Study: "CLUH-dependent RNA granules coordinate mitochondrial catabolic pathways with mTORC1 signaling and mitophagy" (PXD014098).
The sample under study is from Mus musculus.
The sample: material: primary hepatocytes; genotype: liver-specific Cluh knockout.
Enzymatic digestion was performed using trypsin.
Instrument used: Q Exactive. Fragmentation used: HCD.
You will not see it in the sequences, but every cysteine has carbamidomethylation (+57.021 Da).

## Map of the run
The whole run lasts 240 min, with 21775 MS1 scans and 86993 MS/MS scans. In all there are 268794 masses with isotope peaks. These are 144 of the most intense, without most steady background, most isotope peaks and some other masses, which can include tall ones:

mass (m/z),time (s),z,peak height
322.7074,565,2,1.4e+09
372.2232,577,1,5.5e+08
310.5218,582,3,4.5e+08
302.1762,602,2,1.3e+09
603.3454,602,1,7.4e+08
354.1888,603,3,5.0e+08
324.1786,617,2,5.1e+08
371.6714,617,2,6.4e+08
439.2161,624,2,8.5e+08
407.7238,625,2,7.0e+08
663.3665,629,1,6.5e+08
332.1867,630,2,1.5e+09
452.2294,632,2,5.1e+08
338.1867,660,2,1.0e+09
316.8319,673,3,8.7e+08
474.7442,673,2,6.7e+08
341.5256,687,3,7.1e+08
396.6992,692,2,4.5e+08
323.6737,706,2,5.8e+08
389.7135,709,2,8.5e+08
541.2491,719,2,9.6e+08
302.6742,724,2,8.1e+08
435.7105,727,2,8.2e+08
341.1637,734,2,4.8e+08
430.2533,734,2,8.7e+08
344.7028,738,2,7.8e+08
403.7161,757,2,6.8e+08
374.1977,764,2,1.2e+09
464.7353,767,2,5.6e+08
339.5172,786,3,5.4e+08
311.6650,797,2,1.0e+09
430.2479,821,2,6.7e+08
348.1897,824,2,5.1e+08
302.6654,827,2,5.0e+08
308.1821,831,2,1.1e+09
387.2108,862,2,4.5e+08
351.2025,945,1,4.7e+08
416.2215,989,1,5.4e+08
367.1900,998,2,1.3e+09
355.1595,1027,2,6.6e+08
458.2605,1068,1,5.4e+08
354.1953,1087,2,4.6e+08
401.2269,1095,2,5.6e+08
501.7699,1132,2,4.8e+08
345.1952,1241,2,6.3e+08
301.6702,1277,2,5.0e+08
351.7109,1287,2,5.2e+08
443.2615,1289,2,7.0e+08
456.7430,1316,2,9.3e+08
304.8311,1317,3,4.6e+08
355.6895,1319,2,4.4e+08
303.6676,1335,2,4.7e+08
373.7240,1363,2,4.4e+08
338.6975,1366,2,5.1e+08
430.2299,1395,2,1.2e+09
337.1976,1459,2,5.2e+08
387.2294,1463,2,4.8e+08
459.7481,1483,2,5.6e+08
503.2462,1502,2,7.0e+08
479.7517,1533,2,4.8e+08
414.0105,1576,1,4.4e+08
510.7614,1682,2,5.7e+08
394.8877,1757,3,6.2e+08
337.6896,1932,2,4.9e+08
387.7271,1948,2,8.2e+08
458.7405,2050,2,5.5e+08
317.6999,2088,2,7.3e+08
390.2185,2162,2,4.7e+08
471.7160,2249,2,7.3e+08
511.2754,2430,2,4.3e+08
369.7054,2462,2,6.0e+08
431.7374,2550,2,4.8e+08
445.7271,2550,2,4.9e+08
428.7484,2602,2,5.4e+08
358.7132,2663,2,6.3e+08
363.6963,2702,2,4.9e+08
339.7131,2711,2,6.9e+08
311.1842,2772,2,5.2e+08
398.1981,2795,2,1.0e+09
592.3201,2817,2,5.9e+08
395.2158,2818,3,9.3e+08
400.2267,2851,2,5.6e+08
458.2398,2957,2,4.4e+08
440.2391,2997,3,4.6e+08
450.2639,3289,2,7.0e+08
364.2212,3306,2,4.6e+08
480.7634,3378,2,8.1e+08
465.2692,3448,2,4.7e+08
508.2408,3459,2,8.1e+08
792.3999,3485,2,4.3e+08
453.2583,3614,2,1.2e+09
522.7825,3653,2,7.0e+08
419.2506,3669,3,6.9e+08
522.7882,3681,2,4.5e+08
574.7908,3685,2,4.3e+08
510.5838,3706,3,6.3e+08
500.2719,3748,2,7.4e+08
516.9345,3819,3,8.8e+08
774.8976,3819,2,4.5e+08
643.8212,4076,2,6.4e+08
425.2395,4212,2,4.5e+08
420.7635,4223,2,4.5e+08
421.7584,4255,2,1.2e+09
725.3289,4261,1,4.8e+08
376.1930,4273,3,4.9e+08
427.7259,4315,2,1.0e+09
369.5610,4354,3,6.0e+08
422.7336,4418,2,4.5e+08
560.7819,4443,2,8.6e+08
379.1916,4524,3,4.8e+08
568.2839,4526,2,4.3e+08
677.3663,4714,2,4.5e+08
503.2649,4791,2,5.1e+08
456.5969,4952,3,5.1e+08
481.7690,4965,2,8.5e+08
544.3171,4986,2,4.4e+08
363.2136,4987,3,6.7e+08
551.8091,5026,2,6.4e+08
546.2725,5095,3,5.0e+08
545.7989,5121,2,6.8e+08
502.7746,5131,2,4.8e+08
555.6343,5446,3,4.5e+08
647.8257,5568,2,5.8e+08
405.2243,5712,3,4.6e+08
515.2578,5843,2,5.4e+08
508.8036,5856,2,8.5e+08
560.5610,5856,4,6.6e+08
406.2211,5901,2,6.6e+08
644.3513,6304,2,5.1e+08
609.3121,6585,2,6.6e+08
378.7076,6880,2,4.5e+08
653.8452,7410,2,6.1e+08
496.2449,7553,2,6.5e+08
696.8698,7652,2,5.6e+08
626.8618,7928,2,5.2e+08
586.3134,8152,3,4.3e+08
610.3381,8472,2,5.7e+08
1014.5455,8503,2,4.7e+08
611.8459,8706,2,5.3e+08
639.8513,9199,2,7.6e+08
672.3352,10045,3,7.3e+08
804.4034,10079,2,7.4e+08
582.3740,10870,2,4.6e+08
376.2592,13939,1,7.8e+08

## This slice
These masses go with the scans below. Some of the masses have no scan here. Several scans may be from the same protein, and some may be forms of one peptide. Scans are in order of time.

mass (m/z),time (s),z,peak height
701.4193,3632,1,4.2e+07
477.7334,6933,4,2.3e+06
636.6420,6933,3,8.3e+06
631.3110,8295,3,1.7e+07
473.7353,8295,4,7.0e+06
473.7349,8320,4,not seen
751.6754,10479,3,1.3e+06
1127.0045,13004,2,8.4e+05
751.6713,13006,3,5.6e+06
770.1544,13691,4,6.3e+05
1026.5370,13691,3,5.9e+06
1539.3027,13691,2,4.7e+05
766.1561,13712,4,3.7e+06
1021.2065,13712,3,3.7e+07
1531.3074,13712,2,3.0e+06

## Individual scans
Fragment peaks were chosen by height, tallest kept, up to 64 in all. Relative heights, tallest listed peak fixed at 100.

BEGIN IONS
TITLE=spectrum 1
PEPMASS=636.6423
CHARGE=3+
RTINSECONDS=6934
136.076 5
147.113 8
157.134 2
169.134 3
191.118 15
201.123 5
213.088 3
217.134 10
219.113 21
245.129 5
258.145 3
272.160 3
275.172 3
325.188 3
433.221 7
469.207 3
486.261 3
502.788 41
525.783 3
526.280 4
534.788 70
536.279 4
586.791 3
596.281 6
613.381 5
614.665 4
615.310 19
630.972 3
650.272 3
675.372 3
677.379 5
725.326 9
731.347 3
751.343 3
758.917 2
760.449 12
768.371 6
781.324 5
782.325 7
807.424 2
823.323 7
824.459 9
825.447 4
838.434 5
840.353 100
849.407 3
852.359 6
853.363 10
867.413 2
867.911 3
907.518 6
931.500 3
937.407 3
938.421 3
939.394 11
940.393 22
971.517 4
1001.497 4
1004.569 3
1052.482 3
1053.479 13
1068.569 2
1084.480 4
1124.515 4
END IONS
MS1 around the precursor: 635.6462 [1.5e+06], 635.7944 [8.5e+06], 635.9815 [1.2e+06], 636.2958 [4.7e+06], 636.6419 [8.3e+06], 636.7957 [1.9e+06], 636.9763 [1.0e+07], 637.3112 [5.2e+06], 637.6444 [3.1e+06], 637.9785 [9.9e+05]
Top hit: RFEYEDPFFNRM(ox)LK [very strong]
Marked peaks:
mz,ion
147.113,y_1
677.379,y_5
971.517,y_7
486.261,y_7²⁺
1068.569,y_8
534.788,y_8²⁺
433.221,b_3
596.281,b_4
725.326,b_5
840.353,b_6
937.407,b_7
469.207,b_7²⁺
1084.480,b_8
751.343,b_11²⁺
613.381,y_5-CH4SO
760.449,y_6-CH4SO
807.424,y_6-NH3
907.518,y_7-CH4SO
1004.569,y_8-CH4SO
502.788,y_8-CH4SO²⁺
867.413,y_13-H2O²⁺
823.323,b_6-NH3
615.310,precursor-CH4SO³⁺
630.972,precursor-NH3³⁺
213.088,int(DP)
217.134,int(PF-CO)
245.129,int(PF)
136.076,imm Y
867.911,y_13-H2O²⁺+i
Another precursor seems to contribute: FALSAMDMEQK, 2+, precursor 635.79. Ions: b_2 219.113, y_2 275.172, y_6 781.324, y_7 852.359, y_8 939.394, y_9 1052.482

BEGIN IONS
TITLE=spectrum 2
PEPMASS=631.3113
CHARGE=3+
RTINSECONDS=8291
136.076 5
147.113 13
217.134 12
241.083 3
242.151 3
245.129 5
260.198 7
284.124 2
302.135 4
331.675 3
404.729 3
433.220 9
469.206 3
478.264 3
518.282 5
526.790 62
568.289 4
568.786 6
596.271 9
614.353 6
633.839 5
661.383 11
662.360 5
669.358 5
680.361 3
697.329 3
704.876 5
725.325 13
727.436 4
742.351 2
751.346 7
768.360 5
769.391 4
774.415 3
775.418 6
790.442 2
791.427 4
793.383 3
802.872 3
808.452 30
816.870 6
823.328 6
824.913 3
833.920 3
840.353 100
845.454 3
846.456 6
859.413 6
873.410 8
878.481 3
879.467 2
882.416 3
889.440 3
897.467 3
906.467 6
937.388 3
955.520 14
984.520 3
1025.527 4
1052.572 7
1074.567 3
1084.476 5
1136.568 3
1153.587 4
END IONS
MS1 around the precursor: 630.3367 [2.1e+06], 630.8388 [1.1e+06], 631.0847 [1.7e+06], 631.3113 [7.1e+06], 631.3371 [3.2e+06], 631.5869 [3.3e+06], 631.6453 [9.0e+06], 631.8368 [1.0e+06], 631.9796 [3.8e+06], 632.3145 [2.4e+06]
Compared with scan 1, this peptide measures about 15.99 Da lighter. Recurring here: scan 1's b_3, b_5, b_6, b_7²⁺, b_8, b_11²⁺ and y_1. Moved by the same mass, divided by the ion's charge: that scan's y_5 to 661.383, y_7 to 955.520, y_7²⁺ to 478.264, y_8 to 1052.572, y_8²⁺ to 526.790.
Top hit: RFEYEDPFFNRMLK [very strong]
Marked peaks:
mz,ion
147.113,y_1
260.198,y_2
661.383,y_5
808.452,y_6
404.729,y_6²⁺
955.520,y_7
478.264,y_7²⁺
1052.572,y_8
526.790,y_8²⁺
433.220,b_3
725.325,b_5
840.353,b_6
469.206,b_7²⁺
1084.476,b_8
751.346,b_11²⁺
816.870,b_12²⁺
873.410,b_13²⁺
791.427,y_6-NH3
518.282,y_8-NH3²⁺
859.413,y_13-H2O²⁺
823.328,b_6-NH3
697.329,a_5
217.134,int(PF-CO)
245.129,int(PF)
793.383,int(PFFNRM)
136.076,imm Y

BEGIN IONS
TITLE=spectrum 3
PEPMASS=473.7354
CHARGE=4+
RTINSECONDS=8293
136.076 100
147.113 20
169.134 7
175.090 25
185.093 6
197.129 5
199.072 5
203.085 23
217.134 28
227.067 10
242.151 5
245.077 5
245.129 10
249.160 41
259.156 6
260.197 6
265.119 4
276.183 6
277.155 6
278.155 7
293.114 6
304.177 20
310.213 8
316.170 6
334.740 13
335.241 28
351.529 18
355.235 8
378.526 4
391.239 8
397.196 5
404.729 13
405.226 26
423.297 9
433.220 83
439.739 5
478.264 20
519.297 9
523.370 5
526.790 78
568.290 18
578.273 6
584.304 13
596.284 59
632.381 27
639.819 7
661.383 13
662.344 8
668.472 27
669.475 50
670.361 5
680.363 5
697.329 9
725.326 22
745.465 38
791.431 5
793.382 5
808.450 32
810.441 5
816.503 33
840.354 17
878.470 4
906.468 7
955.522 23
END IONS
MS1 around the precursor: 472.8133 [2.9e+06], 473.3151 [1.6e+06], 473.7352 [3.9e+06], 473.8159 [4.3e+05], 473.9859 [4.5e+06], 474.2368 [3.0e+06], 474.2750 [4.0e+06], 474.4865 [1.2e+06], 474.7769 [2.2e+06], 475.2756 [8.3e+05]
The same neutral mass as scan 2, at another charge and at about the same time. Shared peaks include scan 2's y_1, y_2, y_5, y_6, y_6²⁺, y_7, y_7²⁺ and y_8²⁺.
Top hit: RFEYEDPFFNRMLK [very strong]
Marked peaks:
mz,ion
147.113,y_1
260.197,y_2
391.239,y_3
661.383,y_5
808.450,y_6
404.729,y_6²⁺
955.522,y_7
478.264,y_7²⁺
526.790,y_8²⁺
351.529,y_8³⁺
584.304,y_9²⁺
304.177,b_2
433.220,b_3
596.284,b_4
725.326,b_5
840.354,b_6
791.431,y_6-NH3
639.819,y_10-H2O²⁺
578.273,b_4-H2O
276.183,a_2
405.226,a_3
568.290,a_4
697.329,a_5
217.134,int(PF-CO)
227.067,int(ED-H2O)
245.077,int(ED)
245.129,int(PF)
265.119,int(EY-CO)
293.114,int(EY)
662.344,int(PFFNR)
793.382,int(PFFNRM)
136.076,imm Y

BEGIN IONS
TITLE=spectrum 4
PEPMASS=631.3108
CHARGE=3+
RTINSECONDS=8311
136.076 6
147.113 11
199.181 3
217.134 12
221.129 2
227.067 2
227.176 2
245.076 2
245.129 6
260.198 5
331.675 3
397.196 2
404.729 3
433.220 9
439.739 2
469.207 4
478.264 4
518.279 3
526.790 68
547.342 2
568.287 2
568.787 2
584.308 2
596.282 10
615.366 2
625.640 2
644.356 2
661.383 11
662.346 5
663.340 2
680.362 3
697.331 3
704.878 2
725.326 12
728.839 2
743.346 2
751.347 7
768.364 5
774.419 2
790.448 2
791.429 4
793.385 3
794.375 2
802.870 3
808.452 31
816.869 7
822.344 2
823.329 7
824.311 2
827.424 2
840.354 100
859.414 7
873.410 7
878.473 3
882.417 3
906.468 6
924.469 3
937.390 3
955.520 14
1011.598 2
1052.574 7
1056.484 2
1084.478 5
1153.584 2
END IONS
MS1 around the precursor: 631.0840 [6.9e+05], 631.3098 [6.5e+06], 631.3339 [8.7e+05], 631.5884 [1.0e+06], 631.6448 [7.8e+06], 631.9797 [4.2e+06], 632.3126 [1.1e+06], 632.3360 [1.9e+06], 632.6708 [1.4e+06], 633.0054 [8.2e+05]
The same precursor as scan 2 and at about the same time. The peaks in common include that scan's y_2, y_5, y_6, y_6²⁺, y_7, y_7²⁺, y_8 and y_8²⁺.
Top hit: RFEYEDPFFNRMLK [very strong]
Marked peaks:
mz,ion
147.113,y_1
260.198,y_2
547.342,y_4
661.383,y_5
808.452,y_6
404.729,y_6²⁺
955.520,y_7
478.264,y_7²⁺
1052.574,y_8
526.790,y_8²⁺
584.308,y_9²⁺
433.220,b_3
596.282,b_4
725.326,b_5
840.354,b_6
469.207,b_7²⁺
1084.478,b_8
751.347,b_11²⁺
816.869,b_12²⁺
873.410,b_13²⁺
644.356,y_5-NH3
791.429,y_6-NH3
518.279,y_8-NH3²⁺
859.414,y_13-H2O²⁺
822.344,b_6-H2O
823.329,b_6-NH3
568.287,a_4
697.331,a_5
1056.484,a_8
625.640,precursor-NH3³⁺
217.134,int(PF-CO)
227.067,int(ED-H2O)
245.076,int(ED)
245.129,int(PF)
662.346,int(PFFNR)
793.385,int(PFFNRM)
136.076,imm Y

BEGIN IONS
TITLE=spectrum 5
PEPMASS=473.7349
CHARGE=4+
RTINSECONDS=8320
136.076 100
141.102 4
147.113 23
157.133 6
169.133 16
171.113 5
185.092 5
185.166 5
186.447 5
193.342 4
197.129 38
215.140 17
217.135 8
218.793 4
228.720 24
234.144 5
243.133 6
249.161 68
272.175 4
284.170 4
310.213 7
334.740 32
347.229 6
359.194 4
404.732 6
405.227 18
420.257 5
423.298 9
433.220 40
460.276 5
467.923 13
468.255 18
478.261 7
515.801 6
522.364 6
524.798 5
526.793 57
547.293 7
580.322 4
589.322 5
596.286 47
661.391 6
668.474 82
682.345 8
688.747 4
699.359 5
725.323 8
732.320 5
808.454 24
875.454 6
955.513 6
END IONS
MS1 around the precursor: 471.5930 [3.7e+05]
The same neutral mass as scan 4, in a different charge state and at about the same time. Recurring here: that scan's b_5, y_1, y_5, y_6, y_6²⁺, y_7, y_7²⁺ and y_8²⁺.
Top hit: RFEYEDPFFNRMLK [very strong]
Marked peaks:
mz,ion
147.113,y_1
661.391,y_5
808.454,y_6
404.732,y_6²⁺
955.513,y_7
478.261,y_7²⁺
526.793,y_8²⁺
433.220,b_3
596.286,b_4
725.323,b_5
405.227,a_3
136.076,imm Y

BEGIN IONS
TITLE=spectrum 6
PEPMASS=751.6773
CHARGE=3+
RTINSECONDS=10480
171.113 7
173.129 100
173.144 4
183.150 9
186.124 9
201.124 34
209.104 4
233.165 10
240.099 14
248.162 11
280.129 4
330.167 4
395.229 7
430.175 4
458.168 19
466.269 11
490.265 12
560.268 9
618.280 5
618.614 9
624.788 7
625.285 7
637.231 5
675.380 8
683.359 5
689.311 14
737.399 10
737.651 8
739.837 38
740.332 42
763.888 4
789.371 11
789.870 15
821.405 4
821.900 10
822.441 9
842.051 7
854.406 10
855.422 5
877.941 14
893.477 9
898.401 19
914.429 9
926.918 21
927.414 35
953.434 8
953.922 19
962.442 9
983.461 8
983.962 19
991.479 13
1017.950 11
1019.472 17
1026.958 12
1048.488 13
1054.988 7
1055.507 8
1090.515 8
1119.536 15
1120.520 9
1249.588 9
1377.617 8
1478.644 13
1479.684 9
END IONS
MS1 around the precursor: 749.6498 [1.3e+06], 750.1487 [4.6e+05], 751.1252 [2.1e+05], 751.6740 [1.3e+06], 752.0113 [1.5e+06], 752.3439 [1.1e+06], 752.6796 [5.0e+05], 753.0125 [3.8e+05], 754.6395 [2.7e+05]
Top hit: SLEQW(diox)VTEEAGHLCDAFTK [strong]
Marked peaks:
mz,ion
248.162,y_2
395.229,y_3
466.269,y_4
854.406,y_7
991.479,y_8
1048.488,y_9
1119.536,y_10
560.268,y_10²⁺
624.788,y_11²⁺
1377.617,y_12
689.311,y_12²⁺
1478.644,y_13
739.837,y_13²⁺
789.371,y_14²⁺
898.401,y_15²⁺
962.442,y_16²⁺
1026.958,y_17²⁺
201.124,b_2
330.167,b_3
953.434,y_16-H2O²⁺
953.922,y_16-NH3²⁺
1017.950,y_17-H2O²⁺
173.129,a_2
625.285,y_11²⁺+i
789.870,y_14²⁺+i

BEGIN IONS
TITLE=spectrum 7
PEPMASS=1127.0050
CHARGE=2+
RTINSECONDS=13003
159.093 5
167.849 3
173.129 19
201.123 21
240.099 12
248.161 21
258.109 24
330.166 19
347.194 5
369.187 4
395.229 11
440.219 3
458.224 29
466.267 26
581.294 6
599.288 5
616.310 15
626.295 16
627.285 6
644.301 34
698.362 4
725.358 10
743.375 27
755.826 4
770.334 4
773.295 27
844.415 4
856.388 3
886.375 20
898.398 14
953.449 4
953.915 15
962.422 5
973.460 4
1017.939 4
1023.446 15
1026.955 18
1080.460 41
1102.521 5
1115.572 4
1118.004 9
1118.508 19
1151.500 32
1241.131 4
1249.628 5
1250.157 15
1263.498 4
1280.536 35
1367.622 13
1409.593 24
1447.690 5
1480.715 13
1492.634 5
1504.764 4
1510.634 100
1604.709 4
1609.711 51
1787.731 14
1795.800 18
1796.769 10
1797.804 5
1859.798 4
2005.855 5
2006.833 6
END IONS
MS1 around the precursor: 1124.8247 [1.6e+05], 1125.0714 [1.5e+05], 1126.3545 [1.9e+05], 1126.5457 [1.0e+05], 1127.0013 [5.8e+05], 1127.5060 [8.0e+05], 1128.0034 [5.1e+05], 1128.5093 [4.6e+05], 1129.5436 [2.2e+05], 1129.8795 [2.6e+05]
Top hit: unknown

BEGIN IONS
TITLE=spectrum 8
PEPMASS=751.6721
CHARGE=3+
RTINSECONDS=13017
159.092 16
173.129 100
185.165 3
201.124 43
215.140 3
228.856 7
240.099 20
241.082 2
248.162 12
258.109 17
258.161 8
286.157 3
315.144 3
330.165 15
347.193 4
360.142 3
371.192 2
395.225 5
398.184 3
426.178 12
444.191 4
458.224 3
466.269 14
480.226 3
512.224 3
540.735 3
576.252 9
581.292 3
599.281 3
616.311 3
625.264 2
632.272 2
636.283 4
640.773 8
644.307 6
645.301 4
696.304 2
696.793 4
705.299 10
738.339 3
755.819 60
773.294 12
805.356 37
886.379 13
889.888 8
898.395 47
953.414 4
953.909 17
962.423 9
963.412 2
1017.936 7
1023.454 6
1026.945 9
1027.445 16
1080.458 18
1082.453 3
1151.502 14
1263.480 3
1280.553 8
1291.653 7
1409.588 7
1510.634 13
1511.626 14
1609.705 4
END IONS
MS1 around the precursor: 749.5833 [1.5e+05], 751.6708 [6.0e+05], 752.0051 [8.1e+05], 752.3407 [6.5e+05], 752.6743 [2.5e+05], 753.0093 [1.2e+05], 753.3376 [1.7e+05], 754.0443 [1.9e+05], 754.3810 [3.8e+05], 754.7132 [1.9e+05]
Top hit: no confident match

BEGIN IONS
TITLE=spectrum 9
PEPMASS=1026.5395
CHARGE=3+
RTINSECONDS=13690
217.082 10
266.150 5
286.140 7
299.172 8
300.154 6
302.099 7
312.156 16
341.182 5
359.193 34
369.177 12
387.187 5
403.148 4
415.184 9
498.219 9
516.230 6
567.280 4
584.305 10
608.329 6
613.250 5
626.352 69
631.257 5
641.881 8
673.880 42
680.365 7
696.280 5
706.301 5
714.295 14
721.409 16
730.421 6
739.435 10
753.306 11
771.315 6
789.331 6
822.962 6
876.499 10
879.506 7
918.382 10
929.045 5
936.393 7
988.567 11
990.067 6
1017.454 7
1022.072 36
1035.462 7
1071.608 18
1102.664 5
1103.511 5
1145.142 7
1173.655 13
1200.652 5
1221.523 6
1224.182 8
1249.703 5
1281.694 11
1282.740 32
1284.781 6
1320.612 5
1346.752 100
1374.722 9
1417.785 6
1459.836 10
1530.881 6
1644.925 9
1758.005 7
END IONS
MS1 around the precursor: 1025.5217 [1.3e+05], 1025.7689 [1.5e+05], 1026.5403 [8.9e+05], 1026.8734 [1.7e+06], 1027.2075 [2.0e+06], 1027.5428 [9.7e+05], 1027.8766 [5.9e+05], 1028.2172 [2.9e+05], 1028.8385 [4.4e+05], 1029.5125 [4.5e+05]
Top hit: ESLGEDTGFVGEVLNAIPM(ox)LLHIPGLPDK [very strong]
Marked peaks:
mz,ion
359.193,y_3
626.352,y_6
739.435,y_7
876.499,y_8
1102.664,y_10
1249.703,y_11
1346.752,y_12
673.880,y_12²⁺
1459.836,y_13
730.421,y_13²⁺
1530.881,y_14
1644.925,y_15
822.962,y_15²⁺
1758.005,y_16
879.506,y_16²⁺
929.045,y_17²⁺
1022.072,y_19²⁺
1071.608,y_20²⁺
1145.142,y_21²⁺
1173.655,y_22²⁺
1224.182,y_23²⁺
1281.694,y_24²⁺
1374.722,y_26²⁺
217.082,b_2
387.187,b_4
516.230,b_5
631.257,b_6
789.331,b_8
936.393,b_9
1035.462,b_10
1221.523,b_12
1320.612,b_13
341.182,y_3-H2O
641.881,y_12-CH4SO²⁺
721.409,y_13-H2O²⁺
990.067,y_19-CH4SO²⁺
312.156,b_3-H2O
369.177,b_4-H2O
498.219,b_5-H2O
613.250,b_6-H2O
714.295,b_7-H2O
771.315,b_8-H2O
918.382,b_9-H2O
1017.454,b_10-H2O
286.140,int(VGE)
299.172,int(LNA)
300.154,int(LGE)
302.099,int(GED)
403.148,int(GEDT)
415.184,int(LGED)

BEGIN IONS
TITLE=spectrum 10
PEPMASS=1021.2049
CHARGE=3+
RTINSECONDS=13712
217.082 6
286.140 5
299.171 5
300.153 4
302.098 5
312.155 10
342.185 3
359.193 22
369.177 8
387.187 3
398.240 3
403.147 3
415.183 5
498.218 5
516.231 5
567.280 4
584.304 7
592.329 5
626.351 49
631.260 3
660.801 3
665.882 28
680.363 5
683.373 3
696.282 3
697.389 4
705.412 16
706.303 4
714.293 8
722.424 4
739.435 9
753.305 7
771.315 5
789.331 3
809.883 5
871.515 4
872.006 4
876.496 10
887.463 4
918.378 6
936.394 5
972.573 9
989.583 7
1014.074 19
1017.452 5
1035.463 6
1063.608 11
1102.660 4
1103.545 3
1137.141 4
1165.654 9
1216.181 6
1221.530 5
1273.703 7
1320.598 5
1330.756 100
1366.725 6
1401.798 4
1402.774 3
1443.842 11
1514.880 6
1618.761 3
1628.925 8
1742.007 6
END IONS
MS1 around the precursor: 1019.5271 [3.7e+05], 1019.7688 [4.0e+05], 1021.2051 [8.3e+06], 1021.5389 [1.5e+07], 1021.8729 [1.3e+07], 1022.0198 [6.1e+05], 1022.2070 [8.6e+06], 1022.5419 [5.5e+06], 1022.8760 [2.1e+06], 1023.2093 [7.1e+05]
Compared with scan 9, the neutral mass is about 16.00 Da lighter. Shared peaks include scan 9's b_10, b_12, b_13, y_3, y_6, y_7, y_8 and y_10. Shifted by that mass, divided by the ion's charge: that scan's y_12 to 1330.756, y_12²⁺ to 665.882, y_13 to 1443.842, y_13²⁺ to 722.424, y_14 to 1514.880.
Top hit: ESLGEDTGFVGEVLNAIPMLLHIPGLPDK [very strong]
Marked peaks:
mz,ion
359.193,y_3
626.351,y_6
739.435,y_7
876.496,y_8
989.583,y_9
1102.660,y_10
1330.756,y_12
665.882,y_12²⁺
1443.842,y_13
722.424,y_13²⁺
1514.880,y_14
1628.925,y_15
1742.007,y_16
871.515,y_16²⁺
1014.074,y_19²⁺
1063.608,y_20²⁺
1137.141,y_21²⁺
1165.654,y_22²⁺
1216.181,y_23²⁺
1273.703,y_24²⁺
1366.725,y_26²⁺
217.082,b_2
387.187,b_4
516.231,b_5
631.260,b_6
789.331,b_8
936.394,b_9
1035.463,b_10
1221.530,b_12
1320.598,b_13
1618.761,b_16
312.155,b_3-H2O
369.177,b_4-H2O
498.218,b_5-H2O
714.293,b_7-H2O
771.315,b_8-H2O
918.378,b_9-H2O
1017.452,b_10-H2O
286.140,int(VGE)
299.171,int(LNA)
300.153,int(LGE)
302.098,int(GED)
342.185,int(IPM)
398.240,int(VLNA)
403.147,int(GEDT)
415.183,int(LGED)
592.329,int(PMLLH)
705.412,int(PMLLHI)

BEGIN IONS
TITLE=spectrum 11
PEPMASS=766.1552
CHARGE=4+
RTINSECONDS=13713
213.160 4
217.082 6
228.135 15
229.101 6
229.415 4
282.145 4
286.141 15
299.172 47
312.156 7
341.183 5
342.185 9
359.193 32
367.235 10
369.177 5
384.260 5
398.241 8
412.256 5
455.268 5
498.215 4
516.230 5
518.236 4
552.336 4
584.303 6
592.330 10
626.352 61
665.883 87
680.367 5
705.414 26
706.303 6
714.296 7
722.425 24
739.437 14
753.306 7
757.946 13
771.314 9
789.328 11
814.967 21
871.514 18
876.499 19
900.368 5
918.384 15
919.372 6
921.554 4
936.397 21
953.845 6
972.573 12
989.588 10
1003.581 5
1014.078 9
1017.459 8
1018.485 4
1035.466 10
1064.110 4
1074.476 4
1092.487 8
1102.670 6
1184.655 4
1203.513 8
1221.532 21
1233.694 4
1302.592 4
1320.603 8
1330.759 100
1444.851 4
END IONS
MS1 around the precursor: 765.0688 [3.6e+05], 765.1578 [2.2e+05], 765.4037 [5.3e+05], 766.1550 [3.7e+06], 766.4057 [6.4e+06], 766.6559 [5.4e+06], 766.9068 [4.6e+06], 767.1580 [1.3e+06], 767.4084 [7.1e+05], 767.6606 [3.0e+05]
Same neutral mass as scan 10, in a different charge state and at about the same time. Recurring here: scan 10's y_8, y_9, y_10, y_12, y_12²⁺, y_13²⁺, y_16²⁺ and y_19²⁺.
Top hit: ESLGEDTGFVGEVLNAIPMLLHIPGLPDK [very strong]
Marked peaks:
mz,ion
359.193,y_3
626.352,y_6
739.437,y_7
876.499,y_8
989.588,y_9
1102.670,y_10
1330.759,y_12
665.883,y_12²⁺
722.425,y_13²⁺
757.946,y_14²⁺
814.967,y_15²⁺
871.514,y_16²⁺
1014.078,y_19²⁺
217.082,b_2
516.230,b_5
789.328,b_8
936.397,b_9
1035.466,b_10
1092.487,b_11
1221.532,b_12
1320.603,b_13
341.183,y_3-H2O
312.156,b_3-H2O
369.177,b_4-H2O
714.296,b_7-H2O
771.314,b_8-H2O
918.384,b_9-H2O
1017.459,b_10-H2O
1074.476,b_11-H2O
1203.513,b_12-H2O
1302.592,b_13-H2O
213.160,int(VL)
228.135,int(LN)
229.101,int(PM)
286.141,int(VGE)
299.172,int(LNA)
342.185,int(IPM)
398.241,int(VLNA)
412.256,int(LNAI)
455.268,int(IPML)
592.330,int(PMLLH)
705.414,int(PMLLHI)

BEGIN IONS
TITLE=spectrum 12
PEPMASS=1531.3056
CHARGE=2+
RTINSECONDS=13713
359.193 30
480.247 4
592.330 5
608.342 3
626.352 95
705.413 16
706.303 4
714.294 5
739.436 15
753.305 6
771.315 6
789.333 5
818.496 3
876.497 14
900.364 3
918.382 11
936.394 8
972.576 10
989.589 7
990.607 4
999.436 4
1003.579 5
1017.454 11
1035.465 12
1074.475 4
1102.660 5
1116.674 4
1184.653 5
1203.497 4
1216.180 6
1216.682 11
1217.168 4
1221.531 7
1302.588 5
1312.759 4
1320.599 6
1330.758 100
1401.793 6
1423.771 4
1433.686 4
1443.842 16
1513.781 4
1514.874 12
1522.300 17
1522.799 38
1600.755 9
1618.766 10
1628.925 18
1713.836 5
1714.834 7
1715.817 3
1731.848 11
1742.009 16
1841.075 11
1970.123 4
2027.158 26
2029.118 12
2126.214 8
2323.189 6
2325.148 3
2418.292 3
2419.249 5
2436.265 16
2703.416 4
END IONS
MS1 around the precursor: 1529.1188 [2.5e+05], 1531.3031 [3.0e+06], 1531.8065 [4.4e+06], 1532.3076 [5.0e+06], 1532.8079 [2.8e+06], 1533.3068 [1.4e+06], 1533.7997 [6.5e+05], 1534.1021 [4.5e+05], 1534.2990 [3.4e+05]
The same neutral mass as scan 10, in a different charge state and at about the same time. The peaks in common include scan 10's y_9, y_10, y_12, y_13, y_14, y_15, y_16 and y_23²⁺.
Top hit: ESLGEDTGFVGEVLNAIPMLLHIPGLPDK [very strong]
Marked peaks:
mz,ion
359.193,y_3
626.352,y_6
739.436,y_7
876.497,y_8
989.589,y_9
1102.660,y_10
1330.758,y_12
1443.842,y_13
1514.874,y_14
1628.925,y_15
1742.009,y_16
1841.075,y_17
1970.123,y_18
2027.158,y_19
2126.214,y_20
1216.180,y_23²⁺
789.333,b_8
936.394,b_9
1035.465,b_10
1221.531,b_12
1320.599,b_13
1433.686,b_14
1618.766,b_16
1731.848,b_17
2323.189,b_22
2436.265,b_23
2703.416,b_26
608.342,y_6-H2O
1216.682,y_11-NH3
1312.759,y_12-H2O
714.294,b_7-H2O
771.315,b_8-H2O
918.382,b_9-H2O
1017.454,b_10-H2O
1074.475,b_11-H2O
1302.588,b_13-H2O
1600.755,b_16-H2O
1713.836,b_17-H2O
1714.834,b_17-NH3
2419.249,b_23-NH3
1522.300,precursor-H2O²⁺
1522.799,precursor-NH3²⁺
480.247,int(PGLPD)
592.330,int(PMLLH)
705.413,int(PMLLHI)

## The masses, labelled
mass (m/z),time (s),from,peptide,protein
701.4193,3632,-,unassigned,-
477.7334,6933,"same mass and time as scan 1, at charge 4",RFEYEDPFFNRM(ox)LK,Cyp2d26
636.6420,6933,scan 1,RFEYEDPFFNRM(ox)LK,Cyp2d26
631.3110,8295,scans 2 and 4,RFEYEDPFFNRMLK,Cyp2d26
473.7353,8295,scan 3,RFEYEDPFFNRMLK,Cyp2d26
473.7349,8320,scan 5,RFEYEDPFFNRMLK,Cyp2d26
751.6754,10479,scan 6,SLEQW(diox)VTEEAGHLCDAFTK,Cyp2d26
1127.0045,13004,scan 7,unassigned,-
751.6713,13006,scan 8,unassigned,-
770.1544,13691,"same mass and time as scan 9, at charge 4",ESLGEDTGFVGEVLNAIPM(ox)LLHIPGLPDK,Cyp2d26
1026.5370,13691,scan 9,ESLGEDTGFVGEVLNAIPM(ox)LLHIPGLPDK,Cyp2d26
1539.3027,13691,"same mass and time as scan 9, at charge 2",ESLGEDTGFVGEVLNAIPM(ox)LLHIPGLPDK,Cyp2d26
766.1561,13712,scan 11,ESLGEDTGFVGEVLNAIPMLLHIPGLPDK,Cyp2d26
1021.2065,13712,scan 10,ESLGEDTGFVGEVLNAIPMLLHIPGLPDK,Cyp2d26
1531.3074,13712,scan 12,ESLGEDTGFVGEVLNAIPMLLHIPGLPDK,Cyp2d26

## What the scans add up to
- Scans 1, 2, 3, 4, 5, 6, 9, 10, 11 and 12: 3 peptides of Cytochrome P450 2D26 (Cyp2d26, Q8CIM7). These scans cover residues 151-169, 197-210 and 214-242 of its 500 residues.